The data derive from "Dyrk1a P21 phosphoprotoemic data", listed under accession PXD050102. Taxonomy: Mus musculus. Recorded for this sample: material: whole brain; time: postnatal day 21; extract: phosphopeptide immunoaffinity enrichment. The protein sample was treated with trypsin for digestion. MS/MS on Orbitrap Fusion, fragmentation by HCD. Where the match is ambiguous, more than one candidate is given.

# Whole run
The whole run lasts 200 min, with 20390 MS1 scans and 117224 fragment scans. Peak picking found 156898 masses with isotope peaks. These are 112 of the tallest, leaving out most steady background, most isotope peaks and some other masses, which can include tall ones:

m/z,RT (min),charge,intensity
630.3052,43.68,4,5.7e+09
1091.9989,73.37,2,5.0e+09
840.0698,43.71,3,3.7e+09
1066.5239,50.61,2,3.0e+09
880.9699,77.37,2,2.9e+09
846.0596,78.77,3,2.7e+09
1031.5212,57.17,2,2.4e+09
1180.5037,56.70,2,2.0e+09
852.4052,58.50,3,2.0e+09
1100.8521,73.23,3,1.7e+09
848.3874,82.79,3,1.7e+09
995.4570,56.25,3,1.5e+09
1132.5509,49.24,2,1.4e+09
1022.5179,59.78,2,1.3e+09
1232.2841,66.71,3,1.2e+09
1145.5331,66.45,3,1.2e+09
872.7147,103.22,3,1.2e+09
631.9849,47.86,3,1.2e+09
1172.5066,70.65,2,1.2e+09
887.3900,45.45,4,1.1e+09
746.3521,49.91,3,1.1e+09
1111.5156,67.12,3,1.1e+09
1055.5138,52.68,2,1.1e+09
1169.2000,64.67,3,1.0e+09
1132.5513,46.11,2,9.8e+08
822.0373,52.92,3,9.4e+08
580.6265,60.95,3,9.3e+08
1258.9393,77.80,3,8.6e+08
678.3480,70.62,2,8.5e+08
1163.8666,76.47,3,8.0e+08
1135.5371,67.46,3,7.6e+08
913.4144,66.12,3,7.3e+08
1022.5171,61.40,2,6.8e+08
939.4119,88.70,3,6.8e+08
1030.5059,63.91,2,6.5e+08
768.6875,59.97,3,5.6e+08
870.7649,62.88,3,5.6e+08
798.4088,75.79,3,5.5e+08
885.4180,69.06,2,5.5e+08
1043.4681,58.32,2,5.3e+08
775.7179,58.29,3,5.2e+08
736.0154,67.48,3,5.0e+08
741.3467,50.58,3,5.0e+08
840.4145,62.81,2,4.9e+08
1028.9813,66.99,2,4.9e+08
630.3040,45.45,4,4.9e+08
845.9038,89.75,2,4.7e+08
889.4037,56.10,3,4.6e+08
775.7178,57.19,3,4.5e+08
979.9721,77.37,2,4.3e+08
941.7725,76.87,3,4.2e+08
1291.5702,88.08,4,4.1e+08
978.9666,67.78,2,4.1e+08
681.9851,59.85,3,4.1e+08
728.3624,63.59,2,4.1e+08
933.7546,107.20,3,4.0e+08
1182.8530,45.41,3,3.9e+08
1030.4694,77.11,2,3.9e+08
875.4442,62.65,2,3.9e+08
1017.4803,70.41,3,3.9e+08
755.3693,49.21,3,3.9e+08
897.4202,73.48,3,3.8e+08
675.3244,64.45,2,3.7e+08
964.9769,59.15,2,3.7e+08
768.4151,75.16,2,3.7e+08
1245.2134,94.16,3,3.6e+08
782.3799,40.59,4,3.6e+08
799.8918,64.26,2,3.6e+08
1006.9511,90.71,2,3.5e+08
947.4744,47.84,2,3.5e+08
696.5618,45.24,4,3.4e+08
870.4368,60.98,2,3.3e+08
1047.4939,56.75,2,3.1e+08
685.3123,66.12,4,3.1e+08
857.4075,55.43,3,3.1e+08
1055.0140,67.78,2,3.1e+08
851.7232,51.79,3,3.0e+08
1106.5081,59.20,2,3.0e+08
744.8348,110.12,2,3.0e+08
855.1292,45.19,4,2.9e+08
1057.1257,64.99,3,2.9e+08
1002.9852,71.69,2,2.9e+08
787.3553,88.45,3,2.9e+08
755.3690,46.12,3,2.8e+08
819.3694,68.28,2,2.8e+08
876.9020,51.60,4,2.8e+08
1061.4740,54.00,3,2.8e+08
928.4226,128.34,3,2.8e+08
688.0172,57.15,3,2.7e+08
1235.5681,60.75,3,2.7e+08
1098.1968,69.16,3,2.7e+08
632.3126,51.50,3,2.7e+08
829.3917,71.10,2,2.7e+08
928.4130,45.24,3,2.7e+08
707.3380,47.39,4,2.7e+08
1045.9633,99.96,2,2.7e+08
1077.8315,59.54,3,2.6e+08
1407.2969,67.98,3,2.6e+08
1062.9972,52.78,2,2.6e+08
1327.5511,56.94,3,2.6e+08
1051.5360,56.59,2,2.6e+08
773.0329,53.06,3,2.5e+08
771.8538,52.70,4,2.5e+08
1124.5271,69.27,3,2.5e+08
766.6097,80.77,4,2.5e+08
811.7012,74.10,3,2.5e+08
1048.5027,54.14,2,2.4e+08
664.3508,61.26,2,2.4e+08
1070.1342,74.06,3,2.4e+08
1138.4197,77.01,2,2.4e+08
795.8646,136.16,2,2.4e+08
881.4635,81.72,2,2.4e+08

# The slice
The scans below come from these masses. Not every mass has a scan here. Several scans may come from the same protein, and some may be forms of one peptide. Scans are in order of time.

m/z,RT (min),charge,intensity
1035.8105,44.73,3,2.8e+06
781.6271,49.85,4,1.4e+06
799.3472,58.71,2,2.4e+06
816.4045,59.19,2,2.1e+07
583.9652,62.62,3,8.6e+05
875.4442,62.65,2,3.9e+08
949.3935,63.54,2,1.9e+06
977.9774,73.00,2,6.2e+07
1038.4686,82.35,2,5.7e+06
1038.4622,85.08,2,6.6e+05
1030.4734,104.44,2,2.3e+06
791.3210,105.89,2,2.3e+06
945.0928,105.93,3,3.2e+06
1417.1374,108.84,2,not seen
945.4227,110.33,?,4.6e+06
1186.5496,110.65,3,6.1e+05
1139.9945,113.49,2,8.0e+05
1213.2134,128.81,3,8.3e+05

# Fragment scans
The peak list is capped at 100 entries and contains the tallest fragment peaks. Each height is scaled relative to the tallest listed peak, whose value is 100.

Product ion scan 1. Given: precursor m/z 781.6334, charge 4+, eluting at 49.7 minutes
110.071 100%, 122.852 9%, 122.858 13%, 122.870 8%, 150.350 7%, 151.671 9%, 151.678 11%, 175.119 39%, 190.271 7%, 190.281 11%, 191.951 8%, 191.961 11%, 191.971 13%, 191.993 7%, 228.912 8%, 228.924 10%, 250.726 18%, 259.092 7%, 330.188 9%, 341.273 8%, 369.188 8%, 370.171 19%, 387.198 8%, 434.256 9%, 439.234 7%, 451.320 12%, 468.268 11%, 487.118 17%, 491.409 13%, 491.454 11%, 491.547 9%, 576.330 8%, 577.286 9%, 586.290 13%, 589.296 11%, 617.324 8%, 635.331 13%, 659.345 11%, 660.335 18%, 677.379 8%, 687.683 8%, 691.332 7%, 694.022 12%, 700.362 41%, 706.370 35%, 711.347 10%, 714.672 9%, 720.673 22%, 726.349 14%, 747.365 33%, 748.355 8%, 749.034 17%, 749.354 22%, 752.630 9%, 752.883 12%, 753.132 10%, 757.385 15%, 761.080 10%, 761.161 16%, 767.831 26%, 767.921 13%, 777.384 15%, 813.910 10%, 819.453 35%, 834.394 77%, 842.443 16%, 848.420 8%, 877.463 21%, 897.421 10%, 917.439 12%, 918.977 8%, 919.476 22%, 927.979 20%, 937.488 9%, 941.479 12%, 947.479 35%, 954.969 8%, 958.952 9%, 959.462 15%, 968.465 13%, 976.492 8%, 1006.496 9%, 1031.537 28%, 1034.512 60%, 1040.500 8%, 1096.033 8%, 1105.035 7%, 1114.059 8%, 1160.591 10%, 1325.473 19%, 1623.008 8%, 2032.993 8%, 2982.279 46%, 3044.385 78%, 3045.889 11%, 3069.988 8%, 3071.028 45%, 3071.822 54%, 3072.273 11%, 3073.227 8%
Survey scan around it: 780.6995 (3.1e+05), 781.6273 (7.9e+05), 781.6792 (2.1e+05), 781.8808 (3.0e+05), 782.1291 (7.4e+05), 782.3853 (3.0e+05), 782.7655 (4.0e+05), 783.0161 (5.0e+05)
Fragment matches: 175.119 (y1+ +R); 387.198 (y3+ +PD); 589.296 (y5+ +TT); 660.335 (y6+ +A); 747.365 (y7+ +S); 834.394 (y8+ +S); 947.479 (y9+ +I); 1034.512 (y10+ +S); 586.290 (y11++ +H); 813.910 (y16++); 897.421 (y25+++); 434.256 (b1+ +[TMTpro]-E); 635.331 (b3+ +NS); 706.370 (b4+ +A); 819.453 (b5+ +I); 1031.537 (b7+ +PD); 1160.591 (b8+ +E); 749.354 (b10++ +RT[Phospho]); 726.349 (b17+++); 369.188 (y3-H2O+); 370.171 (y3-NH3+); 577.286 (y11-H2O++); 617.324 (b3-H2O+); 700.362 (b10-H3PO4++); 877.463 (b14-H3PO4++); 917.439 (b14-H2O++); 927.979 (b15-H3PO4++); 968.465 (b15-NH3++); 777.384 (prec-NH3++++); 439.234 (internal THSI); 110.071 (Imm-H)
Possible peptides:
* [TMTpro]-ENSAIPDERT[Phospho]PVASTHSISSATTPDR | 0.99

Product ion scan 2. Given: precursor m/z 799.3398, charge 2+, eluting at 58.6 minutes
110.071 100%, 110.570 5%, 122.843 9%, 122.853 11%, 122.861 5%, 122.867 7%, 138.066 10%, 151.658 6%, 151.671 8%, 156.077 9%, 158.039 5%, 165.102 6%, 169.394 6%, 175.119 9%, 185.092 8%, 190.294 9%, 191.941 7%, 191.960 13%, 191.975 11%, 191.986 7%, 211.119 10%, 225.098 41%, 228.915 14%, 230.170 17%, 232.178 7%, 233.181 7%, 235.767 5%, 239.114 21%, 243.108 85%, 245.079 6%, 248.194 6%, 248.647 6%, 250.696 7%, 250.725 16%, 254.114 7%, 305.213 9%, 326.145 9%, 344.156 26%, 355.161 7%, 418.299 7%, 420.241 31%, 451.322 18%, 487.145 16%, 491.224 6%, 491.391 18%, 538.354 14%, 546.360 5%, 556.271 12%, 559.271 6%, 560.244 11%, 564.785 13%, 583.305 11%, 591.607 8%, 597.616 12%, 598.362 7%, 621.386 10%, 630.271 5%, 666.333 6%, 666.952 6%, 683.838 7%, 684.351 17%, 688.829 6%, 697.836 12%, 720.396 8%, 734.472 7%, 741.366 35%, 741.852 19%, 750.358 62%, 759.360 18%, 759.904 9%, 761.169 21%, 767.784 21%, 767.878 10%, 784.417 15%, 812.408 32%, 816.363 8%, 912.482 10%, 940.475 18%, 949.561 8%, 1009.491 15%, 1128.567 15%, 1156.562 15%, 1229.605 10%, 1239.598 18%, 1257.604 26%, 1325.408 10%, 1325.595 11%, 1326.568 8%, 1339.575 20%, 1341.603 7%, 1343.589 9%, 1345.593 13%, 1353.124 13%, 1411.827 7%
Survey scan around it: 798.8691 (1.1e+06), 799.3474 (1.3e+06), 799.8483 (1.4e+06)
Fragment matches: 243.108 (y2+ +HS); 344.156 (y3+ +T); 491.224 (y4+ +F); 420.241 (b1+ +[TMTpro]-D); 583.305 (b2+ +Y); 684.351 (b3+ +T); 741.366 (b4+ +G); 812.408 (b5+ +A); 940.475 (b6+ +Q); 225.098 (y2-H2O+); 326.145 (y3-H2O+); 560.244 (y5-H3PO4+); 816.363 (y8-H3PO4+); 1009.491 (b7-H3PO4+); 1156.562 (b8-H3PO4+); 1257.604 (b9-H3PO4+); 697.836 (b10-H3PO4++); 784.417 (a5+); 750.358 (prec-H3PO4++); 211.119 (internal TH-CO); 239.114 (internal TH); 110.071 (Imm-H); 305.213 (intact tag)
Possible peptides:
* [TMTpro]-DYTGAQS[Phospho]FTHS | 0.90

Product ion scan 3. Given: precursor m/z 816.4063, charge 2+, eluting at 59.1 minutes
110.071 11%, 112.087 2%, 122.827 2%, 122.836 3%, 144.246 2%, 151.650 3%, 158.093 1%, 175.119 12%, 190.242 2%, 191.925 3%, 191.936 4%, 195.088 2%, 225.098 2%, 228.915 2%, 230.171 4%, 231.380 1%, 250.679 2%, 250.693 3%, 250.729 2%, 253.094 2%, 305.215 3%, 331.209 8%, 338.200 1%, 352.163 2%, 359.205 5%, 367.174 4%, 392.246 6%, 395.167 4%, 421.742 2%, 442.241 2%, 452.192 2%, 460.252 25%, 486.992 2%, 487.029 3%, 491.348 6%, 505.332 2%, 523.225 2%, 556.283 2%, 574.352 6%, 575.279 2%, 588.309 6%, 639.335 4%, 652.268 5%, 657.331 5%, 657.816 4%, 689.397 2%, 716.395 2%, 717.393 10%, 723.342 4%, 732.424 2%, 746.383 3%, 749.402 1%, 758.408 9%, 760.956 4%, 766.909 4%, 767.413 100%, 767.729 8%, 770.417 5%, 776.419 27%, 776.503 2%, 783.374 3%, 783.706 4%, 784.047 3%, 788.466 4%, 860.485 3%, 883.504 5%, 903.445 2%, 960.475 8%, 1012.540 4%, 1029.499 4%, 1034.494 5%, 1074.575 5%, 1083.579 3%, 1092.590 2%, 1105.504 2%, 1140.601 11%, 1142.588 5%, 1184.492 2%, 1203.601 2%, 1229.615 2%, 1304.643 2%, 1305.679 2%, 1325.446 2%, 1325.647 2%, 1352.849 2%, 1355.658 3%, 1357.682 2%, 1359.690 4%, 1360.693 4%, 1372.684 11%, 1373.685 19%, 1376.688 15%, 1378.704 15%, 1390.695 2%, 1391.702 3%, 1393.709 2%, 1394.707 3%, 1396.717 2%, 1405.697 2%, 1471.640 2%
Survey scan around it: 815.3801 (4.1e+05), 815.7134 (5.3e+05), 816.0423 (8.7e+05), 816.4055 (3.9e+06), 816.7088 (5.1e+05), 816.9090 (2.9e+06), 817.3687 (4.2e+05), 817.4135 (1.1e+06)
Fragment matches: 175.119 (y1+ +R); 331.209 (y3+ +GV); 460.252 (y4+ +E); 575.279 (y5+ +D); 903.445 (y8+ +TQV); 960.475 (y9+ +G); 392.246 (b1+ +[TMTpro]-S); 505.332 (b2+ +L); 158.093 (y1-NH3+); 442.241 (y4-H2O+); 1029.499 (y10-H3PO4+); 1142.588 (y11-H3PO4+); 574.352 (b3-H3PO4+); 732.424 (b5-H3PO4+); 860.485 (b6-H3PO4+); 1074.575 (b8-H3PO4+); 767.413 (prec-H3PO4++); 112.087 (Imm-R-NH3); 305.215 (intact tag)
Possible peptides:
* [TMTpro]-SLS[Phospho]GTQVDEGVR | 0.99

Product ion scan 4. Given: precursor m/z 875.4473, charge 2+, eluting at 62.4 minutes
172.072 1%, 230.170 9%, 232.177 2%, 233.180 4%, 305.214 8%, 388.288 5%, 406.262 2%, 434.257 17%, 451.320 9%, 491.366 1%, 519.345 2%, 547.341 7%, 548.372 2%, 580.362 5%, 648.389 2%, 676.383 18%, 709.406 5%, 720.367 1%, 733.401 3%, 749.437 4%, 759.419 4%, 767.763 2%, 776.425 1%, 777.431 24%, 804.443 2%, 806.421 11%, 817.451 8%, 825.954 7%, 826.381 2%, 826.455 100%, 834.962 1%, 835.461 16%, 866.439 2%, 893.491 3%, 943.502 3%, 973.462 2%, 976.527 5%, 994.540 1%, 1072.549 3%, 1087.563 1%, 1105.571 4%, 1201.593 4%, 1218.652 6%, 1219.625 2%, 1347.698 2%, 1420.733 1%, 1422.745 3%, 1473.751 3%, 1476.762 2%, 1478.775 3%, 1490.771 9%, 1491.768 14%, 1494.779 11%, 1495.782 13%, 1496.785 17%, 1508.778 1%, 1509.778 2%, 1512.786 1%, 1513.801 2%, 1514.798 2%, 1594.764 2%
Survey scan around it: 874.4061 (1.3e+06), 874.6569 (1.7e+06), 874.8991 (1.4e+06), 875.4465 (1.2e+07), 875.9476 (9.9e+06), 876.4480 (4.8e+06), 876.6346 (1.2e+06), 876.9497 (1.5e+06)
Fragment matches: 451.320 (y1+ +K[TMTpro]); 580.362 (y2+ +E); 709.406 (y3+ +E); 973.462 (y5+ +PS[Phospho]); 434.257 (b1+ +[TMTpro]-E); 547.341 (b2+ +L); 676.383 (b3+ +E); 777.431 (b4+ +T); 976.527 (y6-H3PO4+); 1105.571 (y7-H3PO4+); 1218.652 (y8-H3PO4+); 759.419 (b4-H2O+); 943.502 (b6-H3PO4+); 1072.549 (b7-H3PO4+); 1201.593 (b8-H3PO4+); 406.262 (a1+); 519.345 (a2+); 648.389 (a3+); 749.437 (a4+); 826.455 (prec-H3PO4++); 866.439 (prec-H2O++); 305.214 (intact tag)
Possible peptides:
* [TMTpro]-ELETPS[Phospho]EEK[TMTpro] | 0.90
* [TMTpro]-ELET[Phospho]PSEEK[TMTpro] | 0.10
Positional isomers that this scan does not fully resolve.

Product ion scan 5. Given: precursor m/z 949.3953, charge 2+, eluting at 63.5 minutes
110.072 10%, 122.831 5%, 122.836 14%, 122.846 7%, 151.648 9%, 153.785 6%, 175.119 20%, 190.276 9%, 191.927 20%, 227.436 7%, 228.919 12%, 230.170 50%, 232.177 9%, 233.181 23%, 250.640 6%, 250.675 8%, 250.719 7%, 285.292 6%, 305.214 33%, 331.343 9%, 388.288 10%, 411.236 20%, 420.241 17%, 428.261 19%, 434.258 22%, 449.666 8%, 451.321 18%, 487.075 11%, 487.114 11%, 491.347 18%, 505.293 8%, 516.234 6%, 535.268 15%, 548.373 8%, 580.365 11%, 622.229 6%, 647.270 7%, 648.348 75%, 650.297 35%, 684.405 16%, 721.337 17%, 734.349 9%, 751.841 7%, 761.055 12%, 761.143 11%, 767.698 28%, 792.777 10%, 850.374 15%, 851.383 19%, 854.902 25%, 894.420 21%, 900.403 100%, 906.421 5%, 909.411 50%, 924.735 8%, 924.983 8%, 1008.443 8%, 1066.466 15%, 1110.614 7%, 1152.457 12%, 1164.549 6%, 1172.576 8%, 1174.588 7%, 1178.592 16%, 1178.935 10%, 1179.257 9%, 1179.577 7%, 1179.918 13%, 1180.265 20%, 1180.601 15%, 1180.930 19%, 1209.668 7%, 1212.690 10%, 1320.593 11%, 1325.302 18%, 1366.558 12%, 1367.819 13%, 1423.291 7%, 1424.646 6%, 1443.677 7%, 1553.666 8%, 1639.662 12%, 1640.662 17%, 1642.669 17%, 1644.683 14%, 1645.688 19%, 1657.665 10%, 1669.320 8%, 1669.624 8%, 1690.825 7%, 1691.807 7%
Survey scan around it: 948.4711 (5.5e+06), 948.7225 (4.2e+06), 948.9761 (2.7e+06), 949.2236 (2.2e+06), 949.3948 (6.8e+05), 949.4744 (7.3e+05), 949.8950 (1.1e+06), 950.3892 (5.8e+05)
Fragment matches: 175.119 (y1+ +R); 428.261 (y4+ +PGV); 648.348 (y6+ +GY); 894.420 (y8+ +MD); 1066.466 (y10+ +GD); 434.258 (b1+ +[TMTpro]-E); 505.293 (b2+ +A); 411.236 (y4-NH3+); 1366.558 (y13-H3PO4+); 734.349 (b4-H3PO4+); 1152.457 (b8-H3PO4+); 900.403 (prec-H3PO4++); 305.214 (intact tag)
Possible peptides:
* [TMTpro]-EAC[Carbamidomethyl]S[Phospho]GDMDGYPGVR | 0.99

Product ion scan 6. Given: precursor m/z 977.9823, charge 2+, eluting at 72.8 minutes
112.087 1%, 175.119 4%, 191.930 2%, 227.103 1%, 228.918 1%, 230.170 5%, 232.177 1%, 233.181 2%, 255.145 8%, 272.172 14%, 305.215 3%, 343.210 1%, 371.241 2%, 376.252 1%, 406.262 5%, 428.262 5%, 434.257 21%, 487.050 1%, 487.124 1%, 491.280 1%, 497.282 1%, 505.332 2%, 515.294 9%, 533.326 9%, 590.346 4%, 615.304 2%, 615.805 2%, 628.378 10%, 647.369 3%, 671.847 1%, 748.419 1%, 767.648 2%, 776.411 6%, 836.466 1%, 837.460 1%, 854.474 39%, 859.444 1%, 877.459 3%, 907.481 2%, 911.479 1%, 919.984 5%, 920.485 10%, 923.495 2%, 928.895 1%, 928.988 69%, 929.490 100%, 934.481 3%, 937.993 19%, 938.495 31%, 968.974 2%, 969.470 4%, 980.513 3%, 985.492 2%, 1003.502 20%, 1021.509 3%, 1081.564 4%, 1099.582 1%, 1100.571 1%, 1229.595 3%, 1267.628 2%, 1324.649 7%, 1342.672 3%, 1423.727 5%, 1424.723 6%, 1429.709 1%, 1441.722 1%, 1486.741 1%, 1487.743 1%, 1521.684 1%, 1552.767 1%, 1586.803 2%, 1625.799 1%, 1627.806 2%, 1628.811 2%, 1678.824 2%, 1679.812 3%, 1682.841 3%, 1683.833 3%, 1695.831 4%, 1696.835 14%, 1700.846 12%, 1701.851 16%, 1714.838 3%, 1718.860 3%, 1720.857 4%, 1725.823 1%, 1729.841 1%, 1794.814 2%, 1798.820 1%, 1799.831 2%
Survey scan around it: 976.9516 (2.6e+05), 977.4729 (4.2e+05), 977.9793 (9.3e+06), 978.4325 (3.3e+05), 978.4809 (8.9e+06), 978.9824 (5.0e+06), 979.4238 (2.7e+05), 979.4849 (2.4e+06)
Fragment matches: 175.119 (y1+ +R); 272.172 (y2+ +P); 371.241 (y3+ +V); 428.262 (y4+ +G); 515.294 (y5+ +S); 628.378 (y6+ +L); 854.474 (y8+ +PE); 1521.684 (y15+); 434.257 (b1+ +[TMTpro]-E); 533.326 (b2+ +V); 590.346 (b3+ +G); 647.369 (b4+ +G); 776.411 (b5+ +E); 877.459 (b6+ +T); 934.481 (b7+ +G); 255.145 (y2-NH3+); 497.282 (y5-H2O+); 836.466 (y8-H2O+); 923.495 (y9-H3PO4+); 980.513 (y10-H3PO4+); 1081.564 (y11-H3PO4+); 1267.628 (y13-H3PO4+); 1324.649 (y14-H3PO4+); 1423.727 (y15-H3PO4+); 859.444 (b6-H2O+); 1003.502 (b8-H3PO4+); 1229.595 (b10-H3PO4+); 1342.672 (b11-H3PO4+); 1429.709 (b12-H3PO4+); 1486.741 (b13-H3PO4+); 406.262 (a1+); 505.332 (a2+); 748.419 (a5+); 928.988 (prec-H3PO4++); 968.974 (prec-H2O++); 969.470 (prec-NH3++); 227.103 (internal PE); 112.087 (Imm-R-NH3); 305.215 (intact tag); 929.490 (prec-H3PO4++ M+1); 1424.723 (y15-H3PO4+ M+1); 1487.743 (b13-H3PO4+ M+1)
Possible peptides:
* [TMTpro]-EVGGETGS[Phospho]PELSGVPR | 0.99

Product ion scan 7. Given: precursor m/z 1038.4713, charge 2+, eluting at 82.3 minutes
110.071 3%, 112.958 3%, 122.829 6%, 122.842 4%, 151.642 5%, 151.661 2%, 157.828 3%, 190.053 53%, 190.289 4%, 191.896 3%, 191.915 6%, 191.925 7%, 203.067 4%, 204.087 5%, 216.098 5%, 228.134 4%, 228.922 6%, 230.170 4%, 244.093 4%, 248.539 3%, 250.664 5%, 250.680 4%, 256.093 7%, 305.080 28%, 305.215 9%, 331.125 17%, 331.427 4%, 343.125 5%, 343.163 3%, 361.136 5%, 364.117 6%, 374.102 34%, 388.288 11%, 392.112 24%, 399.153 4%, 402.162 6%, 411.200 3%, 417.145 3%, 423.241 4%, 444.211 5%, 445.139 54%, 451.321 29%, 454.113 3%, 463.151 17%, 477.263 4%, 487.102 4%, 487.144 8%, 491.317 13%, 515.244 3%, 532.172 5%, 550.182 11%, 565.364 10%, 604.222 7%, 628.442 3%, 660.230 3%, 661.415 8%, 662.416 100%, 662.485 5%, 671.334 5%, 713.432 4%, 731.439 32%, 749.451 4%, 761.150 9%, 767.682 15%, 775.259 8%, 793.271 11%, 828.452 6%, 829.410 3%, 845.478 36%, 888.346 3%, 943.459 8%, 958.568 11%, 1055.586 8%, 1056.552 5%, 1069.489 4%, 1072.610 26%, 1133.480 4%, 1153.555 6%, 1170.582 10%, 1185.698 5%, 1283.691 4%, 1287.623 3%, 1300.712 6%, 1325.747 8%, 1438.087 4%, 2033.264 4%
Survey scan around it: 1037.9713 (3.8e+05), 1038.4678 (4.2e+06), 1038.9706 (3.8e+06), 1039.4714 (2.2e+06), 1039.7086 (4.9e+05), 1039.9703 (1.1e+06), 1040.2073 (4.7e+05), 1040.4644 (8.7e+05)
Fragment matches: 451.321 (y1+ +K[TMTpro]); 565.364 (y2+ +N); 662.416 (y3+ +P); 829.410 (y4+ +S[Phospho]); 943.459 (y5+ +N); 1056.552 (y6+ +L); 1170.582 (y7+ +N); 190.053 (b1+ +[Acetyl]-M[Oxidation]); 305.080 (b2+ +D); 392.112 (b3+ +S); 463.151 (b4+ +A); 550.182 (b5+ +S); 793.271 (b7+ +QD); 1133.480 (b10+ +INL); 731.439 (y4-H3PO4+); 845.478 (y5-H3PO4+); 958.568 (y6-H3PO4+); 1072.610 (y7-H3PO4+); 1153.555 (y7-NH3+); 1185.698 (y8-H3PO4+); 1300.712 (y9-H3PO4+); 374.102 (b3-H2O+); 399.153 (b4-CH4SO+); 445.139 (b4-H2O+); 532.172 (b5-H2O+); 660.230 (b6-H2O+); 775.259 (b7-H2O+); 888.346 (b8-H2O+); 364.117 (a3+); 203.067 (internal DS); 216.098 (internal SQ); 228.134 (internal IN); 244.093 (internal QD); 331.125 (internal SQD); 343.163 (internal DIN); 361.136 (internal DSAS); 402.162 (internal ASQD); 444.211 (internal SQDI); 305.215 (intact tag)
Possible peptides:
* [Acetyl]-M[Oxidation]DSASQDINLNS[Phospho]PNK[TMTpro] | 0.99

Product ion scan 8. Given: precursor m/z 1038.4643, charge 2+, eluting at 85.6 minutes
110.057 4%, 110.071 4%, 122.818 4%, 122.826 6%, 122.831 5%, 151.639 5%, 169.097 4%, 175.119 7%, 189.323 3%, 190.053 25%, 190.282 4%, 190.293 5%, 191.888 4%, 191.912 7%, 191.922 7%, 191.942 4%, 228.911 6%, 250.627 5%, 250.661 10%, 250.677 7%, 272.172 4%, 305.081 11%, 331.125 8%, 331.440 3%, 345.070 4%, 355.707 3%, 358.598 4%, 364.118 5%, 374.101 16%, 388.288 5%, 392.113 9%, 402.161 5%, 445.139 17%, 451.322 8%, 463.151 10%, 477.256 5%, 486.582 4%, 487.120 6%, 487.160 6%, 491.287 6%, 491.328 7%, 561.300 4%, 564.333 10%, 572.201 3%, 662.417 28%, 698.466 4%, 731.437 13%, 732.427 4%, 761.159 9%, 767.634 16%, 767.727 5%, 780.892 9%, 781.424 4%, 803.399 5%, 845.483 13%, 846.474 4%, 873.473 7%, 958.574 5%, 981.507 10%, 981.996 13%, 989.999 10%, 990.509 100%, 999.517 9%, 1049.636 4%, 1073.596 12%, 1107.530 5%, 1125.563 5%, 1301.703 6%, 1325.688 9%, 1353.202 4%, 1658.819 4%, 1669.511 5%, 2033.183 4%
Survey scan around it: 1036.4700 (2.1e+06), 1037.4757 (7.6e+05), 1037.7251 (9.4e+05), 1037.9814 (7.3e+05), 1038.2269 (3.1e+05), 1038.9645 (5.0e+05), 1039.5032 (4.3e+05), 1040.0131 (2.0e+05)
Same precursor as scan 7, but 3 min later. Recurring here: that scan's b1+, b2+, b3+, b4+, y1+ and y3+.
Fragment matches: 451.322 (y1+ +K[TMTpro]); 662.417 (y3+ +PN); 190.053 (b1+ +[Acetyl]-M[Oxidation]); 305.081 (b2+ +D); 392.113 (b3+ +S); 463.151 (b4+ +A); 731.437 (y4-H3PO4+); 845.483 (y5-H3PO4+); 958.574 (y6-H3PO4+); 374.101 (b3-H2O+); 445.139 (b4-H2O+); 364.118 (a3+); 331.125 (internal SQD); 402.161 (internal ASQD)
Possible peptides:
* [Acetyl]-M[Oxidation]DSASQDINLNS[Phospho]PNK[TMTpro] | 0.99

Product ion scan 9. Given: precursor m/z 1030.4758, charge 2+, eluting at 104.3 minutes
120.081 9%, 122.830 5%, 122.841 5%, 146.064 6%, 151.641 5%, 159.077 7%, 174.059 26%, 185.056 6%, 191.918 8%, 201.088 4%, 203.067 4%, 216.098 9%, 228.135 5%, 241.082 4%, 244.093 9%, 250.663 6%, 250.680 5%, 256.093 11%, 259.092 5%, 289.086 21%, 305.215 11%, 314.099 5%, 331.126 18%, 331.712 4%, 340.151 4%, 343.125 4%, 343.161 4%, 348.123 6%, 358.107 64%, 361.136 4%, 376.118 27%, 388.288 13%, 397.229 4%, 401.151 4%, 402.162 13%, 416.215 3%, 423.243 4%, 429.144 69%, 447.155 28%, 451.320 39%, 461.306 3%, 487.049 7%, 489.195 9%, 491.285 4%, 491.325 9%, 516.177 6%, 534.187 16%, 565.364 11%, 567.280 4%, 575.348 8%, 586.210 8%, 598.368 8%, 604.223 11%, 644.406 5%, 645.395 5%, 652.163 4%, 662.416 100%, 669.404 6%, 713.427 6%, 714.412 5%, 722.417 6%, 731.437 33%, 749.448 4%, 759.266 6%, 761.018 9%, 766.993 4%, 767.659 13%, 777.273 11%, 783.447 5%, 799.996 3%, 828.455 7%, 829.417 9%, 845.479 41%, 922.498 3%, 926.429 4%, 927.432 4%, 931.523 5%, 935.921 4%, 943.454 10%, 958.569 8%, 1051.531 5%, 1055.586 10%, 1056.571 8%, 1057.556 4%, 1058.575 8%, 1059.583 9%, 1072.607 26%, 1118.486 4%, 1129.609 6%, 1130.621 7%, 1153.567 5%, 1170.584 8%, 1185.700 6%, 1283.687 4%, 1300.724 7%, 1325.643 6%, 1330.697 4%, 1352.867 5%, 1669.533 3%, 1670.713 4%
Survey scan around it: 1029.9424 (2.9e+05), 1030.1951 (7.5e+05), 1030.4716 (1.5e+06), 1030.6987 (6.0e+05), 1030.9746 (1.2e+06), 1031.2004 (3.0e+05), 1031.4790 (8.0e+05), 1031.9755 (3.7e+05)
Against scan 7, this peptide measures about 15.99 Da lighter. Recurring here: that scan's y1+, y2+, y3+, y4+, y5+ and y7+. Moved by the same mass: that scan's b1+ to 174.059, b2+ to 289.086, b3+ to 376.118, b4+ to 447.155, b5+ to 534.187.
Fragment matches: 451.320 (y1+ +K[TMTpro]); 565.364 (y2+ +N); 662.416 (y3+ +P); 829.417 (y4+ +S[Phospho]); 943.454 (y5+ +N); 1170.584 (y7+ +NL); 174.059 (b1+ +[Acetyl]-M); 289.086 (b2+ +D); 376.118 (b3+ +S); 447.155 (b4+ +A); 534.187 (b5+ +S); 777.273 (b7+ +QD); 644.406 (y3-H2O+); 645.395 (y3-NH3+); 731.437 (y4-H3PO4+); 845.479 (y5-H3PO4+); 926.429 (y5-NH3+); 958.569 (y6-H3PO4+); 1072.607 (y7-H3PO4+); 1153.567 (y7-NH3+); 1185.700 (y8-H3PO4+); 1300.724 (y9-H3PO4+); 358.107 (b3-H2O+); 429.144 (b4-H2O+); 516.177 (b5-H2O+); 759.266 (b7-H2O+); 146.064 (a1+); 348.123 (a3+); 159.077 (internal SA); 185.056 (internal DS-H2O); 203.067 (internal DS); 216.098 (internal SQ); 228.135 (internal IN); 244.093 (internal QD); 331.126 (internal SQD); 343.161 (internal DIN); 361.136 (internal DSAS); 402.162 (internal ASQD); 305.215 (intact tag); 927.432 (y5-NH3+ M+1)
Possible peptides:
* [Acetyl]-MDSASQDINLNS[Phospho]PNK[TMTpro] | 0.99

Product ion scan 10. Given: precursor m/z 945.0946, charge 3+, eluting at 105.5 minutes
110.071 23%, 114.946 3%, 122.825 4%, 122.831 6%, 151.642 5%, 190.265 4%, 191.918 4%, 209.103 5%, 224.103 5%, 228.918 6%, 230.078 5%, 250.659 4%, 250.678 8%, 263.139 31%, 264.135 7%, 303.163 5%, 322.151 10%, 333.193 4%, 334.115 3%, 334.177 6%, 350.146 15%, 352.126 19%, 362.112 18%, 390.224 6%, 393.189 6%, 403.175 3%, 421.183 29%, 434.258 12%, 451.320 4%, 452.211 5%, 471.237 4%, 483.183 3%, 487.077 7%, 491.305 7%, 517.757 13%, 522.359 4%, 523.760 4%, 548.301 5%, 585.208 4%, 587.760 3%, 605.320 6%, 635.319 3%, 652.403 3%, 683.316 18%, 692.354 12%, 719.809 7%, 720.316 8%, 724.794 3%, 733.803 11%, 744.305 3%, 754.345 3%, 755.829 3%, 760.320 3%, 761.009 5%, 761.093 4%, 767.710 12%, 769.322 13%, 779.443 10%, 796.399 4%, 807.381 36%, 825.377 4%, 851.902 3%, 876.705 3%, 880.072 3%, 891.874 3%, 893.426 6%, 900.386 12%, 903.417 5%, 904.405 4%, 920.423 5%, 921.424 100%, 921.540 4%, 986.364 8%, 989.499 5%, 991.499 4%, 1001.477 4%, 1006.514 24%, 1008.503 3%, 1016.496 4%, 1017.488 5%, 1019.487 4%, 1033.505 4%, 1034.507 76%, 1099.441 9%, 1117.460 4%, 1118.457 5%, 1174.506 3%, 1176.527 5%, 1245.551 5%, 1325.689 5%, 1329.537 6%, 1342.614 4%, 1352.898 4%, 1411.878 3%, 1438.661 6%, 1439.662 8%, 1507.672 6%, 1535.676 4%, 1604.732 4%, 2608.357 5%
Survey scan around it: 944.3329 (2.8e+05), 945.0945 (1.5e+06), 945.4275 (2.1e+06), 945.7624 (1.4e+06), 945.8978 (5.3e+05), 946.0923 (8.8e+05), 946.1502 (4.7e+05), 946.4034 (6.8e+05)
Fragment matches: 263.139 (y2+ +PF); 334.177 (y3+ +A); 471.237 (y4+ +H); 683.316 (y6+ +PD); 796.399 (y7+ +L); 1438.661 (y14+); 900.386 (y17++ +PPS[Phospho]); 434.258 (b1+ +[TMTpro]-E); 548.301 (b2+ +N); 605.320 (b3+ +G); 692.354 (b4+ +S); 807.381 (b5+ +D); 921.424 (b6+ +N); 1034.507 (b7+ +L); 1507.672 (y15-H3PO4+); 754.345 (y15-H3PO4++); 1604.732 (y16-H3PO4+); 891.874 (y17-NH3++); 903.417 (b6-H2O+); 904.405 (b6-NH3+); 1016.496 (b7-H2O+); 1017.488 (b7-NH3+); 893.426 (a6+); 1006.514 (a7+); 209.103 (internal HA); 230.078 (internal DN); 350.146 (internal PDH); 362.112 (internal PPS[Phospho]); 421.183 (internal PDHA); 110.071 (Imm-H); 1439.662 (y14+ M+1)
Possible peptides:
* [TMTpro]-ENGSDNLPPS[Phospho]PGSGDQTLPDHAPF | 0.95

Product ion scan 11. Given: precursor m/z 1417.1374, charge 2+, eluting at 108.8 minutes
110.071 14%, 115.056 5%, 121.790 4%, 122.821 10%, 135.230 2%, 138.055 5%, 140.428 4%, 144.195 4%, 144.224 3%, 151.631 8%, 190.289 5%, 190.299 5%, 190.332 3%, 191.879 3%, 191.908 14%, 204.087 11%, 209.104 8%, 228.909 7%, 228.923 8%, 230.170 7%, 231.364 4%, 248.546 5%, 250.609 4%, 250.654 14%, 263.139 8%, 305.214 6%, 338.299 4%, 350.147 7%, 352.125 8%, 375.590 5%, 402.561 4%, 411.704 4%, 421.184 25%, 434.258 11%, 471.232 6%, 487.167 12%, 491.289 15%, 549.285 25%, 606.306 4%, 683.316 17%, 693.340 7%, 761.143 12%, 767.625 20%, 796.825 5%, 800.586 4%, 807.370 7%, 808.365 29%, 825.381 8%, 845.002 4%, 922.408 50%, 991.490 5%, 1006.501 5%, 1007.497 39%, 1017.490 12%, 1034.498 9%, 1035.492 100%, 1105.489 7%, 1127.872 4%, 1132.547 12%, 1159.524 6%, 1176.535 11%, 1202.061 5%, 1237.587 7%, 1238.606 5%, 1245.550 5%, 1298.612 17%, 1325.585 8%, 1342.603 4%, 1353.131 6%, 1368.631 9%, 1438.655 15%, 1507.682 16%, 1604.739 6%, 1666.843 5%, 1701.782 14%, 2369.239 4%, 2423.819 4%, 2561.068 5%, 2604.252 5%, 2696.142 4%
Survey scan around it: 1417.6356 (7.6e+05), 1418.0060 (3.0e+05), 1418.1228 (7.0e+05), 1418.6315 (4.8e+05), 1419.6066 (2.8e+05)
The same neutral mass as scan 10, at another charge, but 3 min later. Shared peaks include scan 10's b1+, b5+, b7+, y2+, y4+, y6+ and y14+.
Fragment matches: 263.139 (y2+ +PF); 471.232 (y4+ +HA); 683.316 (y6+ +PD); 1438.655 (y14+); 434.258 (b1+ +[TMTpro]-E); 807.370 (b5+); 1034.498 (b7+ +NL); 1007.497 (y9-H2O+); 1507.682 (y15-H3PO4+); 1604.739 (y16-H3PO4+); 1701.782 (y17-H3PO4+); 1017.490 (b7-NH3+); 1325.585 (b23-H2O++); 350.147 (internal PDH); 421.184 (internal PDHA); 110.071 (Imm-H); 305.214 (intact tag)
Possible peptides:
* [TMTpro]-ENGSDNLPPS[Phospho]PGSGDQTLPDHAPF | 0.85

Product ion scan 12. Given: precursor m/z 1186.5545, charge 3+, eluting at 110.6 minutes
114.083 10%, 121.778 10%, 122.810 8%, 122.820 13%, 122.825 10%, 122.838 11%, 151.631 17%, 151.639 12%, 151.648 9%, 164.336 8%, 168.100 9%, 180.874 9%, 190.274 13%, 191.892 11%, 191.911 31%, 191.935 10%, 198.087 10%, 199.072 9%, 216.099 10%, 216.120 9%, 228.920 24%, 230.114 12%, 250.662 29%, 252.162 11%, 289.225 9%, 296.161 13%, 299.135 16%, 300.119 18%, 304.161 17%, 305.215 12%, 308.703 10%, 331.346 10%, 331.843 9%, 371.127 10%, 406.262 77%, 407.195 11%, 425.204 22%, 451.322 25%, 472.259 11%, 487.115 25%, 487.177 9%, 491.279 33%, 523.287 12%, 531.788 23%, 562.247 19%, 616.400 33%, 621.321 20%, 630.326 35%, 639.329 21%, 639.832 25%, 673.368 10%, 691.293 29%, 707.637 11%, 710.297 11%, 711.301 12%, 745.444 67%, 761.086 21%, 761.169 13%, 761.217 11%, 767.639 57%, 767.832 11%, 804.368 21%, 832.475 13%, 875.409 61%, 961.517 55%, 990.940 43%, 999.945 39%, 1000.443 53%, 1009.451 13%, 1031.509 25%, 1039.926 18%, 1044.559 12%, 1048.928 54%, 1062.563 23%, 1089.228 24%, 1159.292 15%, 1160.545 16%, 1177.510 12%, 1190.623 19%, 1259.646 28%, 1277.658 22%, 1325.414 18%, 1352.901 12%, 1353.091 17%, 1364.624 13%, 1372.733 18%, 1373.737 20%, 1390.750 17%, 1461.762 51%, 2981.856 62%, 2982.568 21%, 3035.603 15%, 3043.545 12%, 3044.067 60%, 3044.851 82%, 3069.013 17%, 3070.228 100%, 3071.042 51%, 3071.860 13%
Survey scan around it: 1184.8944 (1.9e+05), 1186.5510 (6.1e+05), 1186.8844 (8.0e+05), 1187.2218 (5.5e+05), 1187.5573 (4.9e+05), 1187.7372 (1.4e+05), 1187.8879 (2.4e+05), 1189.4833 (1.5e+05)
Fragment matches: 304.161 (y2+ +ER); 562.247 (y4+ +EE); 691.293 (y5+ +E); 804.368 (y6+ +L); 875.409 (y7+ +A); 1031.509 (y9+ +GV); 1160.545 (y10+ +E); 1048.928 (y18++); 406.262 (b1+ +[TMTpro]-T); 616.400 (b3+ +PL); 745.444 (b4+ +E); 832.475 (b5+ +S); 961.517 (b6+ +E); 1062.563 (b7+ +T); 1190.623 (b8+ +Q); 1277.658 (b9+ +S); 1390.750 (b10+ +I); 1461.762 (b11+ +A); 999.945 (y18-H3PO4++); 1039.926 (y18-H2O++); 1044.559 (b7-H2O+); 1259.646 (b9-H2O+); 1372.733 (b10-H2O+); 296.161 (internal PPT); 425.204 (internal PPTE); 305.215 (intact tag); 1000.443 (y18-H3PO4++ M+1); 1373.737 (b10-H2O+ M+1)
Possible peptides:
* [TMTpro]-TPLESETQSIAPPTES[Phospho]SEEEGVALEEEER | 0.45
* [TMTpro]-TPLESETQSIAPPTESS[Phospho]EEEGVALEEEER | 0.40
* [TMTpro]-TPLESETQSIAPPT[Phospho]ESSEEEGVALEEEER | 0.15
Positional isomers that this scan does not fully resolve.

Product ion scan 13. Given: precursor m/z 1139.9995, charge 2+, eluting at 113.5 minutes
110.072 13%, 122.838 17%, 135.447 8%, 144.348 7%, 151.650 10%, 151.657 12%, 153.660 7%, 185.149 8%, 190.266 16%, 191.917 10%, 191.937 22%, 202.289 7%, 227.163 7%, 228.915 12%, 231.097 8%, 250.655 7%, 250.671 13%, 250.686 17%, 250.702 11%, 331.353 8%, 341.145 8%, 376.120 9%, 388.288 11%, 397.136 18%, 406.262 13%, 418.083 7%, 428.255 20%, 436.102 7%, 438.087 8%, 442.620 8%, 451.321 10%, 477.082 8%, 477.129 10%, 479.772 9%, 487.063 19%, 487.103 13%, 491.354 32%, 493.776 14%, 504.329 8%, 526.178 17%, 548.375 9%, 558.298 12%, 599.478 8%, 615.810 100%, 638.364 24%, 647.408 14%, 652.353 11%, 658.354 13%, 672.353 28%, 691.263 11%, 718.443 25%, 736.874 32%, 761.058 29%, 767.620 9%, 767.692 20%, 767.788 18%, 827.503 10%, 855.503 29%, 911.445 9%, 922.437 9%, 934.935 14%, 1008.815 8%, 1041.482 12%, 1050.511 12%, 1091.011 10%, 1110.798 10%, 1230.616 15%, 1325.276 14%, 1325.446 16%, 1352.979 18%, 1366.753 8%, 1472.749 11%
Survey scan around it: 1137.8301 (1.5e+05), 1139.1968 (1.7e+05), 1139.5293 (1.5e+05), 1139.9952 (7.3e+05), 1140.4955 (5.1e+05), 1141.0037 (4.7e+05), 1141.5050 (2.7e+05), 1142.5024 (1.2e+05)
Fragment matches: 406.262 (b1+ +[TMTpro]-T); 647.408 (b3+ +LQ); 718.443 (b4+ +A); 855.503 (b5+ +H); 1230.616 (b8+ +MED); 615.810 (b8++); 672.353 (b9++ +L); 1472.749 (b10+ +E); 736.874 (b10++); 491.354 (a2+); 827.503 (a5+); 1091.011 (prec-H3PO4++); 376.120 (internal MED); 110.072 (Imm-H)
Possible peptides:
* [TMTpro]-TLQAHMEDLETS[Phospho]EDEF | 0.55
* [TMTpro]-TLQAHMEDLET[Phospho]SEDEF | 0.35
Positional isomers that this scan does not fully resolve.

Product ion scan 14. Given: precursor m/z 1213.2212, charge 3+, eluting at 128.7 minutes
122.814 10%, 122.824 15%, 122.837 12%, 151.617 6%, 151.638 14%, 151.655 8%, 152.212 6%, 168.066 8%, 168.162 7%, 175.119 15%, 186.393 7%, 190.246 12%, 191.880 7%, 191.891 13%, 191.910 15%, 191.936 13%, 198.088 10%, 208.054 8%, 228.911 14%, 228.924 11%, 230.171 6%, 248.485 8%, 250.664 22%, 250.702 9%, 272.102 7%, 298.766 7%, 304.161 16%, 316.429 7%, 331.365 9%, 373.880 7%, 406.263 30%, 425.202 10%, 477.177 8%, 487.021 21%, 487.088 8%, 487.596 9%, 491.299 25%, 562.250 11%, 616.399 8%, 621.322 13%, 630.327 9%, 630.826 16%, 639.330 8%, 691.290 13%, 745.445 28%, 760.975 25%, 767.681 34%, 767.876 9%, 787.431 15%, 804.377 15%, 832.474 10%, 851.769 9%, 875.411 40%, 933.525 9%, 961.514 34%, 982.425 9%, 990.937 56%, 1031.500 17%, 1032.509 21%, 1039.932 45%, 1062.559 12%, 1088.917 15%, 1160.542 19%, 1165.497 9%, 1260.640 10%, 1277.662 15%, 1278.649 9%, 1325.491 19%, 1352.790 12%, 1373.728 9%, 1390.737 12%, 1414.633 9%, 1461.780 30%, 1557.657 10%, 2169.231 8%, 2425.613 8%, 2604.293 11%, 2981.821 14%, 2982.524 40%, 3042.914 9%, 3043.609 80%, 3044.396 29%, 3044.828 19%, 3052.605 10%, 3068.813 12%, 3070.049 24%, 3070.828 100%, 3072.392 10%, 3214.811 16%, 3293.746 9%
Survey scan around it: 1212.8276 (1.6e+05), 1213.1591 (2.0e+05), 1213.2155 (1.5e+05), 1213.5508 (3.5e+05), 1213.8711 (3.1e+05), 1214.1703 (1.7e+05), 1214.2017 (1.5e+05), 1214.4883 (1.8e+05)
Fragment matches: 175.119 (y1+ +R); 304.161 (y2+ +E); 562.250 (y4+ +EE); 691.290 (y5+ +E); 804.377 (y6+ +L); 875.411 (y7+ +A); 1031.500 (y9+ +GV); 1160.542 (y10+ +E); 1088.917 (y18++); 406.263 (b1+ +[TMTpro]-T); 616.399 (b3+ +PL); 745.445 (b4+ +E); 832.474 (b5+ +S); 961.514 (b6+ +E); 1062.559 (b7+ +T); 1277.662 (b9+ +QS); 1390.737 (b10+ +I); 1461.780 (b11+ +A); 1039.932 (y18-H3PO4++); 1260.640 (b9-NH3+); 1373.728 (b10-NH3+); 933.525 (a6+); 425.202 (internal PPTE); 1032.509 (y9+ M+1)
Possible peptides:
* [TMTpro]-TPLESETQSIAPPTES[Phospho]S[Phospho]EEEGVALEEEER | 0.50
* [TMTpro]-TPLESETQSIAPPT[Phospho]ES[Phospho]SEEEGVALEEEER | 0.20
* [TMTpro]-TPLESETQSIAPPT[Phospho]ESS[Phospho]EEEGVALEEEER | 0.20
Positional isomers that this scan does not fully resolve.

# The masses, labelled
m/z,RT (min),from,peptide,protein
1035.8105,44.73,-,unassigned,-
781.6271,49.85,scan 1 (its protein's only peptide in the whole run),[TMTpro]-ENSAIPDERT[Phospho]PVASTHSISSATTPDR,Mark3 (rests on one peptide)
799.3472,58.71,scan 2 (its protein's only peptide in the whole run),[TMTpro]-DYTGAQS[Phospho]FTHS,Mpzl1 (rests on one peptide)
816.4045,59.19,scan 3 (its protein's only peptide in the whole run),[TMTpro]-SLS[Phospho]GTQVDEGVR,Dpysl3 (rests on one peptide)
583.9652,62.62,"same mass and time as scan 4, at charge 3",[TMTpro]-ELETPS[Phospho]EEK[TMTpro] (site uncertain),Bcan
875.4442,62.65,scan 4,[TMTpro]-ELETPS[Phospho]EEK[TMTpro] (site uncertain),Bcan
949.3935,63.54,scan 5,[TMTpro]-EAC[Carbamidomethyl]S[Phospho]GDMDGYPGVR,Bcan
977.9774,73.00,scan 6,[TMTpro]-EVGGETGS[Phospho]PELSGVPR,Bcan
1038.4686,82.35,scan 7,[Acetyl]-M[Oxidation]DSASQDINLNS[Phospho]PNK[TMTpro],Tpd52l2
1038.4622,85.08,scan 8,[Acetyl]-M[Oxidation]DSASQDINLNS[Phospho]PNK[TMTpro],Tpd52l2
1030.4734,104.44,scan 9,[Acetyl]-MDSASQDINLNS[Phospho]PNK[TMTpro],Tpd52l2
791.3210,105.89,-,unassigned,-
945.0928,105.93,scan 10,[TMTpro]-ENGSDNLPPS[Phospho]PGSGDQTLPDHAPF,Tpd52l2
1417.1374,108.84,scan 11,[TMTpro]-ENGSDNLPPS[Phospho]PGSGDQTLPDHAPF,Tpd52l2
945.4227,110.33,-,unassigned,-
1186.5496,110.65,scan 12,[TMTpro]-TPLESETQSIAPPTES[Phospho]SEEEGVALEEEER (site uncertain),Bcan
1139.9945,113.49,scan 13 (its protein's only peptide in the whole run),[TMTpro]-TLQAHMEDLETS[Phospho]EDEF (site uncertain),Marchf7 (rests on one peptide)
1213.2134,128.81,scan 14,[TMTpro]-TPLESETQSIAPPTES[Phospho]S[Phospho]EEEGVALEEEER (site uncertain),Bcan

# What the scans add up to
- Scans 4, 5, 6, 12 and 14: 4 peptides of Brevican core protein (Bcan, Q61361). These scans cover residues 221-234, 425-453, 539-554 and 582-590 of its 883 residues.
- Scans 7, 8, 9, 10 and 11: 2 peptides of Tumor protein D54 (Tpd52l2, Q9CYZ2). These scans cover residues 1-15 and 197-220 of its 220 residues.